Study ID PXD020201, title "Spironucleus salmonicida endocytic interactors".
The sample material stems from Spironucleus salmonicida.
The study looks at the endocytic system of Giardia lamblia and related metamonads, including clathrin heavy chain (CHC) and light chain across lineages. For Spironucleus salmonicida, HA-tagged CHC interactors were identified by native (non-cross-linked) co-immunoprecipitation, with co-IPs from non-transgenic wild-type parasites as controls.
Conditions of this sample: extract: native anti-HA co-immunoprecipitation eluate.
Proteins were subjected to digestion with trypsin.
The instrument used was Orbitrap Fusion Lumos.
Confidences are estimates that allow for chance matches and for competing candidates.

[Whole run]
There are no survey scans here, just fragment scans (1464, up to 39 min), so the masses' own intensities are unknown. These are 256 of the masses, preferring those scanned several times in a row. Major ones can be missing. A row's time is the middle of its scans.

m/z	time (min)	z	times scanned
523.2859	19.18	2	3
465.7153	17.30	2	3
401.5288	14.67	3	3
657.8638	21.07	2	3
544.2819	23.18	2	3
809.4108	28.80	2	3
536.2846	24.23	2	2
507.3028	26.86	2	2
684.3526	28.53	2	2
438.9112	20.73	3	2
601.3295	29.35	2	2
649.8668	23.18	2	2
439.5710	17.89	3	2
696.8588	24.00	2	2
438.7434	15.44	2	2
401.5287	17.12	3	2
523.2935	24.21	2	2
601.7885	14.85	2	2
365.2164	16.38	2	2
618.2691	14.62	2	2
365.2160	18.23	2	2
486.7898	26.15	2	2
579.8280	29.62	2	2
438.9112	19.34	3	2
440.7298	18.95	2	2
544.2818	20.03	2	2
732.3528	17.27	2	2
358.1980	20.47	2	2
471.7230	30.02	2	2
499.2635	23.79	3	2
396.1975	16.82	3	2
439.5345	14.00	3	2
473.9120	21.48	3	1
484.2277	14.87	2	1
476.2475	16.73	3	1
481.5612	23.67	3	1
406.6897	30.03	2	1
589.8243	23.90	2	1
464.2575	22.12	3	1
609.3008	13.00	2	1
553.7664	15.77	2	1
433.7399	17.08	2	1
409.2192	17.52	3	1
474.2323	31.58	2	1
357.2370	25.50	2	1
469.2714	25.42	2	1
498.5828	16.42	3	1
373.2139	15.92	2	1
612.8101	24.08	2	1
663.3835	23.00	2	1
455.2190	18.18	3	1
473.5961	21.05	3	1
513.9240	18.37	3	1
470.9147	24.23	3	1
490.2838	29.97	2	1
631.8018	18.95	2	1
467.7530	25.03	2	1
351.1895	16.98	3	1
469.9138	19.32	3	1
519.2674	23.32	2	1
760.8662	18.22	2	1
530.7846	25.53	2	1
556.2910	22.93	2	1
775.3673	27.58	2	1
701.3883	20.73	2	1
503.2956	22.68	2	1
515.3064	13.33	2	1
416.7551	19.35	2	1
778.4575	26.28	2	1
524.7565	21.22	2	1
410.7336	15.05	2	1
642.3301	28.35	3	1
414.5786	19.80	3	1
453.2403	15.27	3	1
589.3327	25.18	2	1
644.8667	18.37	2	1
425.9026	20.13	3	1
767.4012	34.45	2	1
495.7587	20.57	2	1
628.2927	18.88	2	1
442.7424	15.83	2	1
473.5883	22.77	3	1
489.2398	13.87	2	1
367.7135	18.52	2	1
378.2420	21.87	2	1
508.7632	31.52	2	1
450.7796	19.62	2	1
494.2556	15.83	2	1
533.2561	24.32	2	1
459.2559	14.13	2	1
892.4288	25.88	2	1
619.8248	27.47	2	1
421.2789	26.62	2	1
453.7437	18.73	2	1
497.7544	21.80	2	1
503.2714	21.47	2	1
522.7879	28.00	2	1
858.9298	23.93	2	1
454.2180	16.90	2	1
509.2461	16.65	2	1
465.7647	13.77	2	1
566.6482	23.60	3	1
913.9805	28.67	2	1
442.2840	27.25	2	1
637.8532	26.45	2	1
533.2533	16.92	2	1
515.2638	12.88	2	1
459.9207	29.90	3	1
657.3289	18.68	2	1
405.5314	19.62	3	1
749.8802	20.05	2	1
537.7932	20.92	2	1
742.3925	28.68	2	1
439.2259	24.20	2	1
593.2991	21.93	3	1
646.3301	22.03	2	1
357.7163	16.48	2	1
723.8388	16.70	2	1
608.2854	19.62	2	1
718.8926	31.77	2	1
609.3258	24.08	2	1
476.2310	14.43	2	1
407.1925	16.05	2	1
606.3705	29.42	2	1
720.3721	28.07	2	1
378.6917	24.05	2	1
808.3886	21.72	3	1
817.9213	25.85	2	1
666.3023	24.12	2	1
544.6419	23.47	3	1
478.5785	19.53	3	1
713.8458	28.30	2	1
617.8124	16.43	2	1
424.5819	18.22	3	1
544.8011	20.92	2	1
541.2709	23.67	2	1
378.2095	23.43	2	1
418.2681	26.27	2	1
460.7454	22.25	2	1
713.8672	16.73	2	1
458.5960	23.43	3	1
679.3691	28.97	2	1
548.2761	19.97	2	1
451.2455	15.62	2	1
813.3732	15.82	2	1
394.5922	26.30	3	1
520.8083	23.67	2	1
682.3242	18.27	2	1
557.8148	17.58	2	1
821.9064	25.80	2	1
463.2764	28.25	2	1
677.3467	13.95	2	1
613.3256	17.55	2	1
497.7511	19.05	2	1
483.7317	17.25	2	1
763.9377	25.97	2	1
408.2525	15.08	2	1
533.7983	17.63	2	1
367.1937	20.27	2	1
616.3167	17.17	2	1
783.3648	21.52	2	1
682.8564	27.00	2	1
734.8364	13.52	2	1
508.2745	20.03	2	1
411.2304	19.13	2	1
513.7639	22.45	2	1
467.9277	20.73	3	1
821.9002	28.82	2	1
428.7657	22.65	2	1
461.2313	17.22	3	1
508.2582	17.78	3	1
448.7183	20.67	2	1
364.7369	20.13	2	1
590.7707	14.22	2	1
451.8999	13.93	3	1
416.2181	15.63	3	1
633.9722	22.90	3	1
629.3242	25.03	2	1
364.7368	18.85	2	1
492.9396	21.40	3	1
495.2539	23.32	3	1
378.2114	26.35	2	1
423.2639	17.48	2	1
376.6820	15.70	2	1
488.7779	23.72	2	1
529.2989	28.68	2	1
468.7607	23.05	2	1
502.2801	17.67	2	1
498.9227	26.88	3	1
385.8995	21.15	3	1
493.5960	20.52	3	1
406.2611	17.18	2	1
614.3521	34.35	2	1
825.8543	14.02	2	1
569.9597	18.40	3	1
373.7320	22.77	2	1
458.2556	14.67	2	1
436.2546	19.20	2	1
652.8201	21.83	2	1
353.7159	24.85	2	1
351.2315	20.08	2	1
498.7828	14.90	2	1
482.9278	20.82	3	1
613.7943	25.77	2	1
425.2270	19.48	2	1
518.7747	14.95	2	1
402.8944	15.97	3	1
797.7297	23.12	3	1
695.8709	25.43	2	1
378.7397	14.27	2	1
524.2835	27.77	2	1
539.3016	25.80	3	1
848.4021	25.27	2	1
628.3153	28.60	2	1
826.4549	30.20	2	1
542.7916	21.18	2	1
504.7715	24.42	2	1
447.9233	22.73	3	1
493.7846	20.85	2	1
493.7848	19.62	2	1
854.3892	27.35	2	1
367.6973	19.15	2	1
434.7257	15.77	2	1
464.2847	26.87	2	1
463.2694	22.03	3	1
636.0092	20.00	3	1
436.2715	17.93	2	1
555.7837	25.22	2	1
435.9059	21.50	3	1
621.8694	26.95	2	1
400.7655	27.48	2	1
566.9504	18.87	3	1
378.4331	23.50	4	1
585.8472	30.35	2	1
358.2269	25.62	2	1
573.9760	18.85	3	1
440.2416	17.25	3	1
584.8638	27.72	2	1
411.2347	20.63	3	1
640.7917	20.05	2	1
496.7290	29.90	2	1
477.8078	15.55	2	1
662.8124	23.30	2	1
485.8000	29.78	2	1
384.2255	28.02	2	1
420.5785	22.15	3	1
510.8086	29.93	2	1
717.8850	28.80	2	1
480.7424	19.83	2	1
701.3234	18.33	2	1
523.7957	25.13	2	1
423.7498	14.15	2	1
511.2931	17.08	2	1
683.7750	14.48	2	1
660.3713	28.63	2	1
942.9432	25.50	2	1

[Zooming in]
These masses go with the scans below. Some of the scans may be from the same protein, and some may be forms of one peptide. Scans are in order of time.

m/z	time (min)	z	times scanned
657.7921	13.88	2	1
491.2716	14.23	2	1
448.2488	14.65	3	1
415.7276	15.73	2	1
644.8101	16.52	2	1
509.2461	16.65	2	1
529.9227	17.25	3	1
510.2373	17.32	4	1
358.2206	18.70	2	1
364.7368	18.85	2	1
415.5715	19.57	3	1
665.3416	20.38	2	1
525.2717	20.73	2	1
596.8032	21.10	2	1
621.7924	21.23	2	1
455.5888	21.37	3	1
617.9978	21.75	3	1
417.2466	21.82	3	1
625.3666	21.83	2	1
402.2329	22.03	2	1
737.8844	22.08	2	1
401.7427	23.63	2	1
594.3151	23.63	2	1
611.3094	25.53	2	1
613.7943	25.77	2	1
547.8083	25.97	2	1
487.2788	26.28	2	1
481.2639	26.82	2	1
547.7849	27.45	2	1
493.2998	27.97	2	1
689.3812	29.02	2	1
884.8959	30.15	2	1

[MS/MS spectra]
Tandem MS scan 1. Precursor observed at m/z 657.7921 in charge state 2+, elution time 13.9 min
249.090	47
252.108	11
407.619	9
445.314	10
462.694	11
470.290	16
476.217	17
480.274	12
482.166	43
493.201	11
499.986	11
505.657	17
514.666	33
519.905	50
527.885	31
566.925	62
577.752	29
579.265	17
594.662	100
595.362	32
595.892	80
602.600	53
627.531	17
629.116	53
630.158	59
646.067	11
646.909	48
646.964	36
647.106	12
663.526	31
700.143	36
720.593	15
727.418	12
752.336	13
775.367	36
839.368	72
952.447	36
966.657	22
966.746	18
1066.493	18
Ion assignments:
752.34	y6
839.37	y7
952.45	y8
1066.49	y9
249.09	b2
476.22	b4
775.37	y7-CH4SO
Interpretation: M[+15.9949]TNLSTQNM[+15.9949]SR, 90%
Protein: Uncharacterized protein (SS50377_16650, V6LH23)

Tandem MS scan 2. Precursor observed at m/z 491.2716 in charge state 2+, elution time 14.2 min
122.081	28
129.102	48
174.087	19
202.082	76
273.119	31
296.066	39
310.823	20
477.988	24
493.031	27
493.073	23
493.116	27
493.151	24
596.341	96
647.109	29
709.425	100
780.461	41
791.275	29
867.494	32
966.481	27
Ion assignments:
596.34	y5
709.43	y6
780.46	y7
867.49	y8
202.08	b2
273.12	b3
129.10	y1-H2O
174.09	a2
Interpretation: NSAIGTYKK, 90%
Protein: glutamate--tRNA ligase (SS50377_11077, V6LYG6)

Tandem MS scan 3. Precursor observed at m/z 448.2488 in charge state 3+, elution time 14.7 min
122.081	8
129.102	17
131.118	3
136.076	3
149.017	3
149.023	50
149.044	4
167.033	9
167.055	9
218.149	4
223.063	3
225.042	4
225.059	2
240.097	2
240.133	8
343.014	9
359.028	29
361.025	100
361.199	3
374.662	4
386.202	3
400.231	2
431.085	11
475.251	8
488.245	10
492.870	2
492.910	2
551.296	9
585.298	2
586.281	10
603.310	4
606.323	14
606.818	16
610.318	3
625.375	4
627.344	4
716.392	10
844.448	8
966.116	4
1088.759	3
Ion assignments:
218.15	y2
475.25	y4
603.31	y5
716.39	y6
844.45	y7
551.30	y9^2
627.34	b5
129.10	y1-H2O
585.30	y5-H2O
586.28	y5-NH3
606.32	y10-H2O^2
606.82	y10-NH3^2
610.32	b5-NH3
386.20	internal-QEK
Interpretation: IQEKQIQQEAK, 99%
Protein: ZPR1 zinc-finger domain-containing protein (SS50377_16729, V6LGQ2)

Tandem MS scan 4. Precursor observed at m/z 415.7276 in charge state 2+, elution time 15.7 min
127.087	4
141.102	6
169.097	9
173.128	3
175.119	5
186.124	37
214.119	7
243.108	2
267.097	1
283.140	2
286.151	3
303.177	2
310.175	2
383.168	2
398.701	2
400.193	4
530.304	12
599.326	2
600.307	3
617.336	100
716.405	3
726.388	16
Ion assignments:
175.12	y1
303.18	y2
530.30	y4
617.34	y5
716.41	y6
214.12	b2
286.15	y2-NH3
400.19	y3-NH3
599.33	y5-H2O
600.31	y5-NH3
283.14	b3-H2O
186.12	a2
243.11	internal-NQ
Interpretation: NVSLNQR, 95%
Protein: phenylalanine--tRNA ligase (SS50377_12278, V6LSD9)

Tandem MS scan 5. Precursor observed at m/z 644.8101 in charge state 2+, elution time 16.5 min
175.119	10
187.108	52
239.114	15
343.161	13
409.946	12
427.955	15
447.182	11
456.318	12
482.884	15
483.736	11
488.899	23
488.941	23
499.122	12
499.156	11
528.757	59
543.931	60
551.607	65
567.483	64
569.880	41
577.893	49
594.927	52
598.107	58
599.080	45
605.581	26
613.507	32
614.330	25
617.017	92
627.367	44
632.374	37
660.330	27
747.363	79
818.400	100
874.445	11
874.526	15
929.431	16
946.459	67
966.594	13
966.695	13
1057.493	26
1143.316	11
Ion assignments:
175.12	y1
660.33	y5
747.36	y6
818.40	y7
946.46	y8
343.16	b3
929.43	y8-NH3
1057.49	y9-NH3
528.76	y9-H2O^2
187.11	a2
Interpretation: DVQQASEIQDR, 99%
Protein: ZPR1 zinc-finger domain-containing protein (SS50377_16729, V6LGQ2)

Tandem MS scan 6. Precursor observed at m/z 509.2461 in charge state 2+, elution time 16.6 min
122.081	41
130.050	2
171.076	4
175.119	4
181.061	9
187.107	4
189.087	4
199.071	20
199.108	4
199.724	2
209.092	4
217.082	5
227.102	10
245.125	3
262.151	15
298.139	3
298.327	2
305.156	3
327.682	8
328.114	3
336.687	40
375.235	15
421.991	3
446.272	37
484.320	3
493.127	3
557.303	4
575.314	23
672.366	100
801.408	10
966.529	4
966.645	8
Ion assignments:
175.12	y1
262.15	y2
375.24	y3
446.27	y4
575.31	y5
672.37	y6
336.69	y6^2
801.41	y7
217.08	b2
245.13	y2-NH3
557.30	y5-H2O
327.68	y6-H2O^2
199.07	b2-H2O
328.11	b3-H2O
189.09	a2
199.11	internal-EP-CO
209.09	internal-EP-H2O
227.10	internal-EP
298.14	internal-PEA
Interpretation: ESEPEALSR, 99%
Protein: Uncharacterized protein (SS50377_14925, V6LNQ0)

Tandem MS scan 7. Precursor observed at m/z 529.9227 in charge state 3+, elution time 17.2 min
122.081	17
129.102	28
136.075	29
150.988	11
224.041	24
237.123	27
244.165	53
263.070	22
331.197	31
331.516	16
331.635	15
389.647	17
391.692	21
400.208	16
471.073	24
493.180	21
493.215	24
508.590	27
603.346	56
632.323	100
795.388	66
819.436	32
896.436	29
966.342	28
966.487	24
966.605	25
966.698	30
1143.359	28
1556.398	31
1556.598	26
Ion assignments:
244.17	y2
331.20	y3
632.32	y6
795.39	y7
896.44	y8
263.07	b2
129.10	y1-H2O
508.59	precursor-CH4SO^3
136.08	Imm-Y
Interpretation: M[+15.9949]DTSKITYTAESPK, 90%
Protein: phenylalanine--tRNA ligase (SS50377_12278, V6LSD9)

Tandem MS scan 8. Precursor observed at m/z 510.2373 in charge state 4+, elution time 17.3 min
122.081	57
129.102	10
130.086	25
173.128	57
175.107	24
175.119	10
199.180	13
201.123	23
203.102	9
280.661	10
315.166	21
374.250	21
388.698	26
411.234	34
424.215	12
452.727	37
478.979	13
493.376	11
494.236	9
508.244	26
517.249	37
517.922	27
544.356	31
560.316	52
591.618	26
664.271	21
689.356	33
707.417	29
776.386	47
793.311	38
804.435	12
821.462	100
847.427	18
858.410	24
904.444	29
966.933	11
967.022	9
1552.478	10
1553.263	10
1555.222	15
Ion assignments:
175.12	y1
374.25	y3
560.32	y5
280.66	y5^2
689.36	y6
776.39	y7
388.70	y7^2
847.43	y8
424.22	y8^2
904.44	y9
452.73	y9^2
517.25	y10^2
203.10	b2
858.41	b9
508.24	y10-H2O^2
175.11	a2
494.24	precursor-CH4SO^4
315.17	internal-GEK
Interpretation: TTGYHGGLAM[+15.9949]EGASEGEKAR, 99%
Protein: Histone deacetylase (SS50377_13007, V6M194)

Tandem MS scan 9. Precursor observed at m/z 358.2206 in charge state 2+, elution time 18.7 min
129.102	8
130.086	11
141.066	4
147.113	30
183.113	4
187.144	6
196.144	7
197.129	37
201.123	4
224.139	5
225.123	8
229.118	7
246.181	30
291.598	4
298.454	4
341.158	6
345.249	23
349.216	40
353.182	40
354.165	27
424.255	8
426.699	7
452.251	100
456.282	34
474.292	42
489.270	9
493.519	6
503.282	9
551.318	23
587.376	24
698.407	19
Ion assignments: no ion series assigned
Interpretation: unknown

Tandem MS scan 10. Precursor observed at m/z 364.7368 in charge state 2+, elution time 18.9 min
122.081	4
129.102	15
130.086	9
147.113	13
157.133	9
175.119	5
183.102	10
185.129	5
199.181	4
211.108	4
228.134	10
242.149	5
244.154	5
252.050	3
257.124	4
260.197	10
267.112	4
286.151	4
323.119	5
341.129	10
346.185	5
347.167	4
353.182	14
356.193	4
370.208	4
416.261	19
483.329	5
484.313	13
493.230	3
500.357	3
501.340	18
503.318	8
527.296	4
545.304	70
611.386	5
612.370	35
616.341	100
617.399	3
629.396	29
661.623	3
Ion assignments: no ion series assigned
Interpretation: no confident match

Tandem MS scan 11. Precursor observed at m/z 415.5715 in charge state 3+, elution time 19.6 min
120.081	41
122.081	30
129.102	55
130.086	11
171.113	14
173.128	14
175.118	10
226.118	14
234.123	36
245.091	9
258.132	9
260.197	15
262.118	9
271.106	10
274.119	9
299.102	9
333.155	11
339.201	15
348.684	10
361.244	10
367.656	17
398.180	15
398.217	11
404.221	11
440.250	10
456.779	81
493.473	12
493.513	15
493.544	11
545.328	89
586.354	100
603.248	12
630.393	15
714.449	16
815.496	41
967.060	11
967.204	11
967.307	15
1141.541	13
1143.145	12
Ion assignments:
361.24	y3
586.35	y5
714.45	y6
815.50	y7
456.78	y8^2
262.12	b2
333.16	b3
129.10	y1-H2O
130.09	y1-NH3
245.09	b2-NH3
234.12	a2
226.12	internal-PQ
339.20	internal-PQL
440.25	internal-PQLT
120.08	Imm-F
Interpretation: NFAPTKPQLTK, 98%
Protein: Uncharacterized protein (SS50377_16014, V6LKG1)

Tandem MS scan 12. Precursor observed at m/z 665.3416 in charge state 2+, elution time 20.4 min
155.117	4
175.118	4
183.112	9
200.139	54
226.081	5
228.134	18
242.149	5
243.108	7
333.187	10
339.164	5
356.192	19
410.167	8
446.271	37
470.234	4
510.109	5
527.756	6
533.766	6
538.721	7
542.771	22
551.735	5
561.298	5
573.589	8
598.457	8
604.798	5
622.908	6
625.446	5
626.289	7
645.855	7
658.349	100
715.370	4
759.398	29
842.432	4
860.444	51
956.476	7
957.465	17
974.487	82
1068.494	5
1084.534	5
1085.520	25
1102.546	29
Ion assignments:
175.12	y1
333.19	y3
446.27	y4
561.30	y5
658.35	y6
759.40	y7
860.44	y8
974.49	y9
1102.55	y10
228.13	b2
356.19	b3
470.23	b4
842.43	y8-H2O
956.48	y9-H2O
957.47	y9-NH3
1085.52	y10-NH3
542.77	y10-H2O^2
339.16	b3-NH3
200.14	a2
242.15	internal-LQ
243.11	internal-QN
Interpretation: NLQNTTPDLSAR, 99%
Protein: phenylalanine--tRNA ligase (SS50377_12278, V6LSD9)

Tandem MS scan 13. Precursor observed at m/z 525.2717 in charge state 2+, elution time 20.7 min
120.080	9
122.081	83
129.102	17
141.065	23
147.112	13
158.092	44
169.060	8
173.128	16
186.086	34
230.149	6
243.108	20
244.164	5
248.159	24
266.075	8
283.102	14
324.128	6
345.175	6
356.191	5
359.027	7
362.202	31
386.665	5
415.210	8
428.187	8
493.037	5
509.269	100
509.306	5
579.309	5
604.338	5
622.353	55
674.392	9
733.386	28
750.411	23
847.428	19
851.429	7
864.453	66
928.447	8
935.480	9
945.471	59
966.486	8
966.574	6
Ion assignments:
147.11	y1
248.16	y2
362.20	y3
509.27	y4
622.35	y5
750.41	y6
864.45	y7
186.09	b2
428.19	b4
129.10	y1-H2O
230.15	y2-H2O
345.18	y3-NH3
604.34	y5-H2O
733.39	y6-NH3
847.43	y7-NH3
169.06	b2-NH3
283.10	b3-NH3
158.09	a2
243.11	internal-NQ
356.19	internal-NQI
120.08	Imm-F
Interpretation: NANQIFNTK, 99%
Protein: Uncharacterized protein (SS50377_14925, V6LNQ0)

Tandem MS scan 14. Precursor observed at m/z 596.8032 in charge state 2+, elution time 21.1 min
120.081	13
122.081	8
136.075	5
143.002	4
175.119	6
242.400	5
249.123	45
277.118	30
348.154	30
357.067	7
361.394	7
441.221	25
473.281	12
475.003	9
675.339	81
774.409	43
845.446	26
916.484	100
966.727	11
Ion assignments:
175.12	y1
473.28	y4
675.34	y6
774.41	y7
845.45	y8
916.48	y9
277.12	b2
348.15	b3
249.12	a2
120.08	Imm-F
Interpretation: FEAAVSDVAQR, 99%
Protein: Dynein regulatory complex (SS50377_17338, V6LH46)

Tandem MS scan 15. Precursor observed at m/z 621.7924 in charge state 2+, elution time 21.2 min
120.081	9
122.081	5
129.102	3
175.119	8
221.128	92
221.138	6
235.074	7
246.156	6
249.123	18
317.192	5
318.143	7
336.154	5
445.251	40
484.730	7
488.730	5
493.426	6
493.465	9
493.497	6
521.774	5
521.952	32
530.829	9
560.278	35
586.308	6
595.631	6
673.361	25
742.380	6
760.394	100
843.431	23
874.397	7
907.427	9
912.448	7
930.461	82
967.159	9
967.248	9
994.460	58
Ion assignments:
175.12	y1
246.16	y2
317.19	y3
445.25	y4
560.28	y5
673.36	y6
760.39	y7
907.43	y8
994.46	y9
249.12	b2
336.15	b3
742.38	y7-H2O
843.43	y8-CH4SO
930.46	y9-CH4SO
488.73	y9-H2O^2
318.14	b3-H2O
221.13	a2
235.07	internal-SM[+15.9949]
120.08	Imm-F
Interpretation: TFSM[+15.9949]SLDQAAR, 99%
Protein: phenylalanine--tRNA ligase (SS50377_12278, V6LSD9)

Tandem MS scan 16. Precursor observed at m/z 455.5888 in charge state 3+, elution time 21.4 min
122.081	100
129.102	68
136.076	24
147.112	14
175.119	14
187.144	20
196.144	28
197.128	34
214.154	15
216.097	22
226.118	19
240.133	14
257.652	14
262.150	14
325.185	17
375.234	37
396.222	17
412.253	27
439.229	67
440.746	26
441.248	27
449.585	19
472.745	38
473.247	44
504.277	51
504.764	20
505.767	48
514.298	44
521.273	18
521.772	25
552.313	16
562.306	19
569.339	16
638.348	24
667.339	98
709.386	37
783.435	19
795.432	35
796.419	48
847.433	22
Ion assignments:
175.12	y1
262.15	y2
375.23	y3
504.28	y4
667.34	y5
795.43	y6
505.77	y8^2
562.31	y9^2
552.31	b9^2
214.15	a2
449.59	precursor-H2O^3
136.08	Imm-Y
Interpretation: QILSQKYEISR, 99%
Protein: Uncharacterized protein (SS50377_16014, V6LKG1)

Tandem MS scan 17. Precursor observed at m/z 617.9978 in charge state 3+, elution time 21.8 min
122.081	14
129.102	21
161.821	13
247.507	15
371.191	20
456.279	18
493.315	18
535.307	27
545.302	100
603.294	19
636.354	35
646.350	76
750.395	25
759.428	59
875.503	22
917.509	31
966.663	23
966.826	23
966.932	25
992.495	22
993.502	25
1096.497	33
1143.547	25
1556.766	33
Ion assignments:
535.31	y5
636.35	y6
750.40	y7
992.50	y9
456.28	b4
129.10	y1-H2O
993.50	y9 isotope
Interpretation: IKDVLYQNQNTTSSLK, 90%
Protein: Dynein regulatory complex (SS50377_17338, V6LH46)

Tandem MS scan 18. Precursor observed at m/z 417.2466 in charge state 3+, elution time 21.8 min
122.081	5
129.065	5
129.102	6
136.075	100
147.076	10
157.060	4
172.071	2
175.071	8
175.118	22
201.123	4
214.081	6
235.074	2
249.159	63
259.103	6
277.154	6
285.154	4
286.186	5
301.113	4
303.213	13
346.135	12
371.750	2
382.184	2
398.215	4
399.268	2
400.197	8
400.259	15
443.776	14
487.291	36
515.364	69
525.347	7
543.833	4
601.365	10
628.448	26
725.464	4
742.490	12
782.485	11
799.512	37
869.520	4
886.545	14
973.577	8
Ion assignments:
175.12	y1
303.21	y2
515.36	y4
628.45	y5
742.49	y6
371.75	y6^2
799.51	y7
400.26	y7^2
886.55	y8
443.78	y8^2
973.58	y9
487.29	y9^2
543.83	y10^2
277.15	b2
286.19	y2-NH3
399.27	y3-NH3
725.46	y6-NH3
782.49	y7-NH3
869.52	y8-NH3
249.16	a2
147.08	internal-SS-CO
157.06	internal-SS-H2O
172.07	internal-GN
175.07	internal-SS
201.12	internal-LS
259.10	internal-SGN
285.15	internal-GNI
346.14	internal-SSGN
136.08	Imm-Y
Interpretation: YLSSGNIVIKR, 99%
Protein: Adaptin (SS50377_13753, V6LR53)

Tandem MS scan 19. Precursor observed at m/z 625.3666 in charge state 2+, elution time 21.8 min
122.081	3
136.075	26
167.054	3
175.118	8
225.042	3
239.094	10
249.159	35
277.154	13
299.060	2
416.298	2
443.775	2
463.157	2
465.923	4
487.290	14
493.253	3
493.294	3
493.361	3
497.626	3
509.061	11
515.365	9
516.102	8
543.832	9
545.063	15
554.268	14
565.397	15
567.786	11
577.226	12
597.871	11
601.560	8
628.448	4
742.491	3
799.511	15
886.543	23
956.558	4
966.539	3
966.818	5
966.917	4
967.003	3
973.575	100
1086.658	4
Same neutral mass as scan 18, in a different charge state and at about the same time. The peaks in common include scan 18's y5, y6, y7, y8, y8^2, y9, y9^2 and y10^2.
Ion assignments:
175.12	y1
416.30	y3
515.37	y4
628.45	y5
742.49	y6
799.51	y7
886.54	y8
443.78	y8^2
973.58	y9
487.29	y9^2
1086.66	y10
543.83	y10^2
277.15	b2
956.56	y9-NH3
249.16	a2
136.08	Imm-Y
Interpretation: YLSSGNIVIKR, 99%
Protein: Adaptin (SS50377_13753, V6LR53)

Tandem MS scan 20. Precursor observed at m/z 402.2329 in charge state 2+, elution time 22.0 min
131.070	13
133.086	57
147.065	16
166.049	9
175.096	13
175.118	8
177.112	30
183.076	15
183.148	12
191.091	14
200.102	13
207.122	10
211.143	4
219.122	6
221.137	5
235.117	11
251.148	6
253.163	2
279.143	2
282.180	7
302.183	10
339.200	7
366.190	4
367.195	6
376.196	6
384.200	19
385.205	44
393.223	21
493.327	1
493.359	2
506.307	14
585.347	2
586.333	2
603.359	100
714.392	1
Ion assignments:
175.12	y1
393.22	y3
506.31	y4
603.36	y5
302.18	y5^2
200.10	b2
376.20	y3-NH3
586.33	y5-NH3
714.39	y6-NH3
183.08	b2-NH3
279.14	b3-H2O
282.18	internal-PIA
339.20	internal-QPI
Interpretation: AQPIAFR isolated at M+1, 98%
Protein: Adaptin (SS50377_13753, V6LR53)

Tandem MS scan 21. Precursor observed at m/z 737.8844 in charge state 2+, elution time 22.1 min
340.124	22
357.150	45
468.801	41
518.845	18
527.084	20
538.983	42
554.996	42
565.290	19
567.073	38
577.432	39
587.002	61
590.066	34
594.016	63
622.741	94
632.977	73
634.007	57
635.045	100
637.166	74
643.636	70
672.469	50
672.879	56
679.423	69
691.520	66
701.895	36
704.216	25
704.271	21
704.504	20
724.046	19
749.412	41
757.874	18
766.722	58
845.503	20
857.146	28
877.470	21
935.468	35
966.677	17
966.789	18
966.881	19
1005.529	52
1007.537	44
Ion assignments:
749.41	y7
877.47	y8
1005.53	y9
357.15	b3
340.12	b3-NH3
Interpretation: NNQIQQLSTSVSR, 90%
Protein: Kinase (SS50377_17803, V6LDD9)

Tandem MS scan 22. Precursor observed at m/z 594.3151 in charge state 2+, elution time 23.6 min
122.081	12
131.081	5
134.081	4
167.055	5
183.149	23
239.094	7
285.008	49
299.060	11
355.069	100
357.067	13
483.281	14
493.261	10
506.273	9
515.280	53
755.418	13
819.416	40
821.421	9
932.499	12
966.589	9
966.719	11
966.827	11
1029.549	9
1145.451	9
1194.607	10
Ion assignments:
819.42	y6
932.50	y7
1029.55	y8
515.28	y8^2
755.42	y6-CH4SO
483.28	y8-CH4SO^2
131.08	a2
Interpretation: SAPLFQM[+15.9949]IHK, 75% or something unlisted, 25%
Protein: Uncharacterized protein (SS50377_14925, V6LNQ0), if the peptide is right

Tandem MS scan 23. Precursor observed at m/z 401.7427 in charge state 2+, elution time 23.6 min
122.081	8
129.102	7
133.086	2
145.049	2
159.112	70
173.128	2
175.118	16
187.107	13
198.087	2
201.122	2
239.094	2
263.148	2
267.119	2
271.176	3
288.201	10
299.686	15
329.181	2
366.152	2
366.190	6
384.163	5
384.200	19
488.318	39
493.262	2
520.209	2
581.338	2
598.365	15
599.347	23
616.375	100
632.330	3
Ion assignments:
175.12	y1
288.20	y2
488.32	y4
616.38	y5
187.11	b2
271.18	y2-NH3
598.37	y5-H2O
599.35	y5-NH3
299.69	y5-H2O^2
159.11	a2
173.13	internal-SL-CO
201.12	internal-SL
329.18	internal-QSL
Interpretation: SVQSLLR, 90%
Protein: Uncharacterized protein (SS50377_14925, V6LNQ0)

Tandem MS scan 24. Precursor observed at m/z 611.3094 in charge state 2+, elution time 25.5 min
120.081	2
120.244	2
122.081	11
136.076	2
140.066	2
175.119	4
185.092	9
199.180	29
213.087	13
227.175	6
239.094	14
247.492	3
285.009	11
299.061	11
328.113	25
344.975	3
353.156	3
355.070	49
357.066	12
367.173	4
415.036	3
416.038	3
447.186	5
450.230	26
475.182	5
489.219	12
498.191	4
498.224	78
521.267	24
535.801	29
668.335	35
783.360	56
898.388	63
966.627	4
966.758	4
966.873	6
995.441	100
Ion assignments:
175.12	y1
450.23	y4
521.27	y5
668.34	y6
783.36	y7
898.39	y8
995.44	y9
498.22	y9^2
227.18	b2
489.22	y9-H2O^2
199.18	a2
185.09	internal-PD-CO
213.09	internal-PD
328.11	internal-PDD
475.18	internal-PDDF
120.08	Imm-F
Interpretation: LLPDDFASTSR, 99%
Protein: Uncharacterized protein (SS50377_15040, V6LMT1)

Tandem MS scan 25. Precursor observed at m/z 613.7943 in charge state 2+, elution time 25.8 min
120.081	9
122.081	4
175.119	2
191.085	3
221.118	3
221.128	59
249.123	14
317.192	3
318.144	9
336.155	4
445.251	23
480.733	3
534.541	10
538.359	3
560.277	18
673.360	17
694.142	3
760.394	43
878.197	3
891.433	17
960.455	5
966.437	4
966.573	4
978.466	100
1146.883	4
Relative to scan 15, this peptide measures about 16.00 Da lighter. Shared peaks include scan 15's b2, b3, y1, y3, y4, y5, y6 and y7. Shifted by that mass: scan 15's y8 to 891.43, y9 to 978.47.
Ion assignments:
175.12	y1
317.19	y3
445.25	y4
560.28	y5
673.36	y6
760.39	y7
891.43	y8
978.47	y9
249.12	b2
336.16	b3
960.46	y9-H2O
480.73	y9-H2O^2
318.14	b3-H2O
221.13	a2
120.08	Imm-F
Interpretation: TFSMSLDQAAR, 99%
Protein: phenylalanine--tRNA ligase (SS50377_12278, V6LSD9)

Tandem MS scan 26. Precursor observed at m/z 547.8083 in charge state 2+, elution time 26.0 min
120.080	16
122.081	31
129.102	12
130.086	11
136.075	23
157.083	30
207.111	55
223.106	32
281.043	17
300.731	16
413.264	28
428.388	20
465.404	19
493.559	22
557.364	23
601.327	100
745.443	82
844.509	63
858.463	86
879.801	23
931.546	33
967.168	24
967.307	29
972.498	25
Ion assignments:
557.36	y5
745.44	y7
844.51	y8
931.55	y9
129.10	y1-H2O
130.09	y1-NH3
223.11	a2
136.08	Imm-Y
Interpretation: YSVSTPSILK, 90%
Protein: Uncharacterized protein (SS50377_15040, V6LMT1)

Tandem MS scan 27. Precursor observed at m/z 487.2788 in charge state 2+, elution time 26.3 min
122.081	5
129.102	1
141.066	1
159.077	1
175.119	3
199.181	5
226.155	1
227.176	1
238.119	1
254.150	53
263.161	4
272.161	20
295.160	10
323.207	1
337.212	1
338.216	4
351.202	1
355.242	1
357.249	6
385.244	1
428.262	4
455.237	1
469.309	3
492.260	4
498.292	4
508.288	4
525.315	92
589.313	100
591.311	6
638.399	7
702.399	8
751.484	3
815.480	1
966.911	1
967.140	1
Ion assignments:
175.12	y1
492.26	y4
589.31	y5
295.16	y5^2
702.40	y6
815.48	y7
159.08	b2
272.16	b3
385.24	b4
428.26	y4-CH4SO
238.12	y4-NH3^2
525.32	y5-CH4SO
263.16	y5-CH4SO^2
638.40	y6-CH4SO
751.48	y7-CH4SO
141.07	b2-H2O
254.15	b3-H2O
357.25	a4
199.18	internal-LI-CO
227.18	internal-LI
Interpretation: ASLIPGM[+15.9949]LR, 99%
Protein: phenylalanine--tRNA ligase (SS50377_12278, V6LSD9)

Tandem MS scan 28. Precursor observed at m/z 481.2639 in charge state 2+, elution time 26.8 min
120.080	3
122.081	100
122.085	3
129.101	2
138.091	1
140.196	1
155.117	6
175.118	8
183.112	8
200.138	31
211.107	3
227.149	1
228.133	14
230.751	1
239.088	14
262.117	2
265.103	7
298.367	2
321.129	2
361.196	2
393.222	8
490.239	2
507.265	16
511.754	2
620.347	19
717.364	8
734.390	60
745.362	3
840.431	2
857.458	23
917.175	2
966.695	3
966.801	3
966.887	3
Ion assignments:
175.12	y1
393.22	y3
507.27	y4
620.35	y5
734.39	y6
228.13	b2
490.24	y4-NH3
717.36	y6-NH3
211.11	b2-NH3
200.14	a2
262.12	internal-NF
120.08	Imm-F
Interpretation: NLNLNFAR, 95%
Protein: Phosphorylated CTD interacting factor PCIF1 (SS50377_14344, V6LNF9)

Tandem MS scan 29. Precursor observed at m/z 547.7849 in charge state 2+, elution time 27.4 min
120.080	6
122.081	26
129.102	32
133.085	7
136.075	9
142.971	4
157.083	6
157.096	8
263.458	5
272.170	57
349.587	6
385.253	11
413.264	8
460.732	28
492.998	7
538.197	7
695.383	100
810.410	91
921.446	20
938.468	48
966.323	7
Ion assignments:
272.17	y2
385.25	y3
695.38	y5
810.41	y6
938.47	y7
157.10	b2
921.45	y7-NH3
460.73	y7-H2O^2
129.10	a2
120.08	Imm-F
136.08	Imm-Y
Interpretation: GVQDFYIPR, 99%
Protein: MIZ/SP-RING zinc finger domain-containing protein (SS50377_12432, V6LUR3)

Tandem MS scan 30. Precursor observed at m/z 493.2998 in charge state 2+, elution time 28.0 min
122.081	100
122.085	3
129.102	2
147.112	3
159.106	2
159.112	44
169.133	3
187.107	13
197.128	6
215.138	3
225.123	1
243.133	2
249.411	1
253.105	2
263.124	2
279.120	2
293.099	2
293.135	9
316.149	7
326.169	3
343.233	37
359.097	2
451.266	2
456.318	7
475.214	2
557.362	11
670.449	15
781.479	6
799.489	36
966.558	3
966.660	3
Ion assignments:
147.11	y1
343.23	y3
456.32	y4
557.36	y5
670.45	y6
799.49	y7
187.11	b2
316.15	b3
129.10	y1-H2O
781.48	y7-H2O
159.11	a2
169.13	internal-PV-CO
197.13	internal-PV
215.14	internal-IT
225.12	internal-EI-H2O
243.13	internal-EI
Interpretation: SVEITLPVK, 99%
Protein: ZPR1 zinc-finger domain-containing protein (SS50377_16729, V6LGQ2)

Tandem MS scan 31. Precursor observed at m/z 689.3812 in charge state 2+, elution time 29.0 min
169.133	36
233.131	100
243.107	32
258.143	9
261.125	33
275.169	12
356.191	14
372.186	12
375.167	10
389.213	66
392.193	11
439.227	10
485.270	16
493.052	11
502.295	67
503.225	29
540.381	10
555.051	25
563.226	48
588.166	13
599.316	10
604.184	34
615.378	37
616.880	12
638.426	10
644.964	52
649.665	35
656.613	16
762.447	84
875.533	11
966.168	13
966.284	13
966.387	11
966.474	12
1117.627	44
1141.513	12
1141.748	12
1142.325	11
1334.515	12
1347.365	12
Ion assignments:
275.17	y2
389.21	y3
502.30	y4
615.38	y5
762.45	y6
875.53	y7
1117.63	y9
261.13	b2
375.17	b3
503.23	b4
258.14	y2-NH3
372.19	y3-NH3
485.27	y4-NH3
439.23	b4-CH4SO
233.13	a2
243.11	internal-NQ
356.19	internal-INQ
Interpretation: M[+15.9949]INQIFIINQK, 99%
Protein: Adaptin (SS50377_13753, V6LR53)

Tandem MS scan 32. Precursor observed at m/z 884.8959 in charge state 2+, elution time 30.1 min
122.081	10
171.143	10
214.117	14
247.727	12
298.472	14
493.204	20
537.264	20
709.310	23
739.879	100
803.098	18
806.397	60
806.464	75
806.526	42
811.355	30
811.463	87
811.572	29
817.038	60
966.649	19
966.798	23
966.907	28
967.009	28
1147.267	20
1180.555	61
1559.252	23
Ion assignments:
537.26	y5
709.31	y7
1180.56	y11
214.12	b3
Interpretation: AAAMDEPNFIGDFGGEK, 90%
Protein: Histone deacetylase (SS50377_13007, V6M194)

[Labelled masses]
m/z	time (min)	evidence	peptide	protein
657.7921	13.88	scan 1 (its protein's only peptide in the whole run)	M[+15.9949]TNLSTQNM[+15.9949]SR	Uncharacterized protein (V6LH23) (rests on one peptide)
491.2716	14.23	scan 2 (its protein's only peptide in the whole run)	NSAIGTYKK	glutamate--tRNA ligase (V6LYG6) (rests on one peptide)
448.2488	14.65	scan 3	IQEKQIQQEAK	ZPR1 zinc-finger domain-containing protein (V6LGQ2)
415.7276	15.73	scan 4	NVSLNQR	phenylalanine--tRNA ligase (V6LSD9)
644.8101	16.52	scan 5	DVQQASEIQDR	ZPR1 zinc-finger domain-containing protein (V6LGQ2)
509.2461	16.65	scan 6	ESEPEALSR	Uncharacterized protein (V6LNQ0)
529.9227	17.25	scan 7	M[+15.9949]DTSKITYTAESPK	phenylalanine--tRNA ligase (V6LSD9)
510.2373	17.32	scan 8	TTGYHGGLAM[+15.9949]EGASEGEKAR	Histone deacetylase (V6M194)
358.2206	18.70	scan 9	not assigned	-
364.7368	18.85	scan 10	not assigned	-
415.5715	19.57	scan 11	NFAPTKPQLTK	Uncharacterized protein (V6LKG1)
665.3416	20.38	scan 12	NLQNTTPDLSAR	phenylalanine--tRNA ligase (V6LSD9)
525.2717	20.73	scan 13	NANQIFNTK	Uncharacterized protein (V6LNQ0)
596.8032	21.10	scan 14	FEAAVSDVAQR	Dynein regulatory complex (V6LH46)
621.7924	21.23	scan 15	TFSM[+15.9949]SLDQAAR	phenylalanine--tRNA ligase (V6LSD9)
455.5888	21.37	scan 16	QILSQKYEISR	Uncharacterized protein (V6LKG1)
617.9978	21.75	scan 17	IKDVLYQNQNTTSSLK	Dynein regulatory complex (V6LH46)
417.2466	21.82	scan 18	YLSSGNIVIKR	Adaptin (V6LR53)
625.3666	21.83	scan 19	YLSSGNIVIKR	Adaptin (V6LR53)
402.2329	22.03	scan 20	AQPIAFR isolated at M+1	Adaptin (V6LR53)
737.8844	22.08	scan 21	NNQIQQLSTSVSR	Kinase (V6LDD9)
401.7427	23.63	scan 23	SVQSLLR	Uncharacterized protein (V6LNQ0)
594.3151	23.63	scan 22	SAPLFQM[+15.9949]IHK (uncertain)	Uncharacterized protein (V6LNQ0), if the peptide is right
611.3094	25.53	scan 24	LLPDDFASTSR	Uncharacterized protein (V6LMT1)
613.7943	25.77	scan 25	TFSMSLDQAAR	phenylalanine--tRNA ligase (V6LSD9)
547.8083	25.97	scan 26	YSVSTPSILK	Uncharacterized protein (V6LMT1)
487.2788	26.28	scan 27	ASLIPGM[+15.9949]LR	phenylalanine--tRNA ligase (V6LSD9)
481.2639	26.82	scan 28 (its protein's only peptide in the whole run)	NLNLNFAR	Phosphorylated CTD interacting factor PCIF1 (V6LNF9) (rests on one peptide)
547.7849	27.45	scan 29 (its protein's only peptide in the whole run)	GVQDFYIPR	MIZ/SP-RING zinc finger domain-containing protein (V6LUR3) (rests on one peptide)
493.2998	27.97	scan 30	SVEITLPVK	ZPR1 zinc-finger domain-containing protein (V6LGQ2)
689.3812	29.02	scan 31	M[+15.9949]INQIFIINQK	Adaptin (V6LR53)
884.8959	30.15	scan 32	AAAMDEPNFIGDFGGEK	Histone deacetylase (V6M194)

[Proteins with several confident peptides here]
- Scans 3, 5 and 30: 3 peptides of ZPR1 zinc-finger domain-containing protein (SS50377_16729, V6LGQ2). These scans cover residues 74-93 and 227-237 of its 460 residues.
- Scans 4, 7, 12, 15, 25 and 27: 5 peptides of phenylalanine--tRNA ligase (SS50377_12278, V6LSD9). These scans cover residues 115-121, 154-167, 290-312 and 442-450 of its 568 residues.
- Scans 6, 13 and 23: 3 peptides of Uncharacterized protein (SS50377_14925, V6LNQ0). These scans cover residues 131-146 and 266-274 of its 537 residues. Scan 22 may belong here too.
- Scans 8 and 32: 2 peptides of Histone deacetylase (SS50377_13007, V6M194). These scans cover residues 396-415 and 424-440 of its 451 residues.
- Scans 11 and 16: 2 peptides of Uncharacterized protein (SS50377_16014, V6LKG1). These scans cover residues 49-59 and 90-100 of its 400 residues.
- Scans 14 and 17: 2 peptides of Dynein regulatory complex (SS50377_17338, V6LH46). These scans cover residues 101-116 and 348-358 of its 463 residues.
- Scans 18, 19, 20 and 31: 3 peptides of Adaptin (SS50377_13753, V6LR53). These scans cover residues 1-18 and 433-443 of its 443 residues.
- Scans 24 and 26: 2 peptides of Uncharacterized protein (SS50377_15040, V6LMT1). These scans cover residues 7-17 and 211-220 of its 549 residues.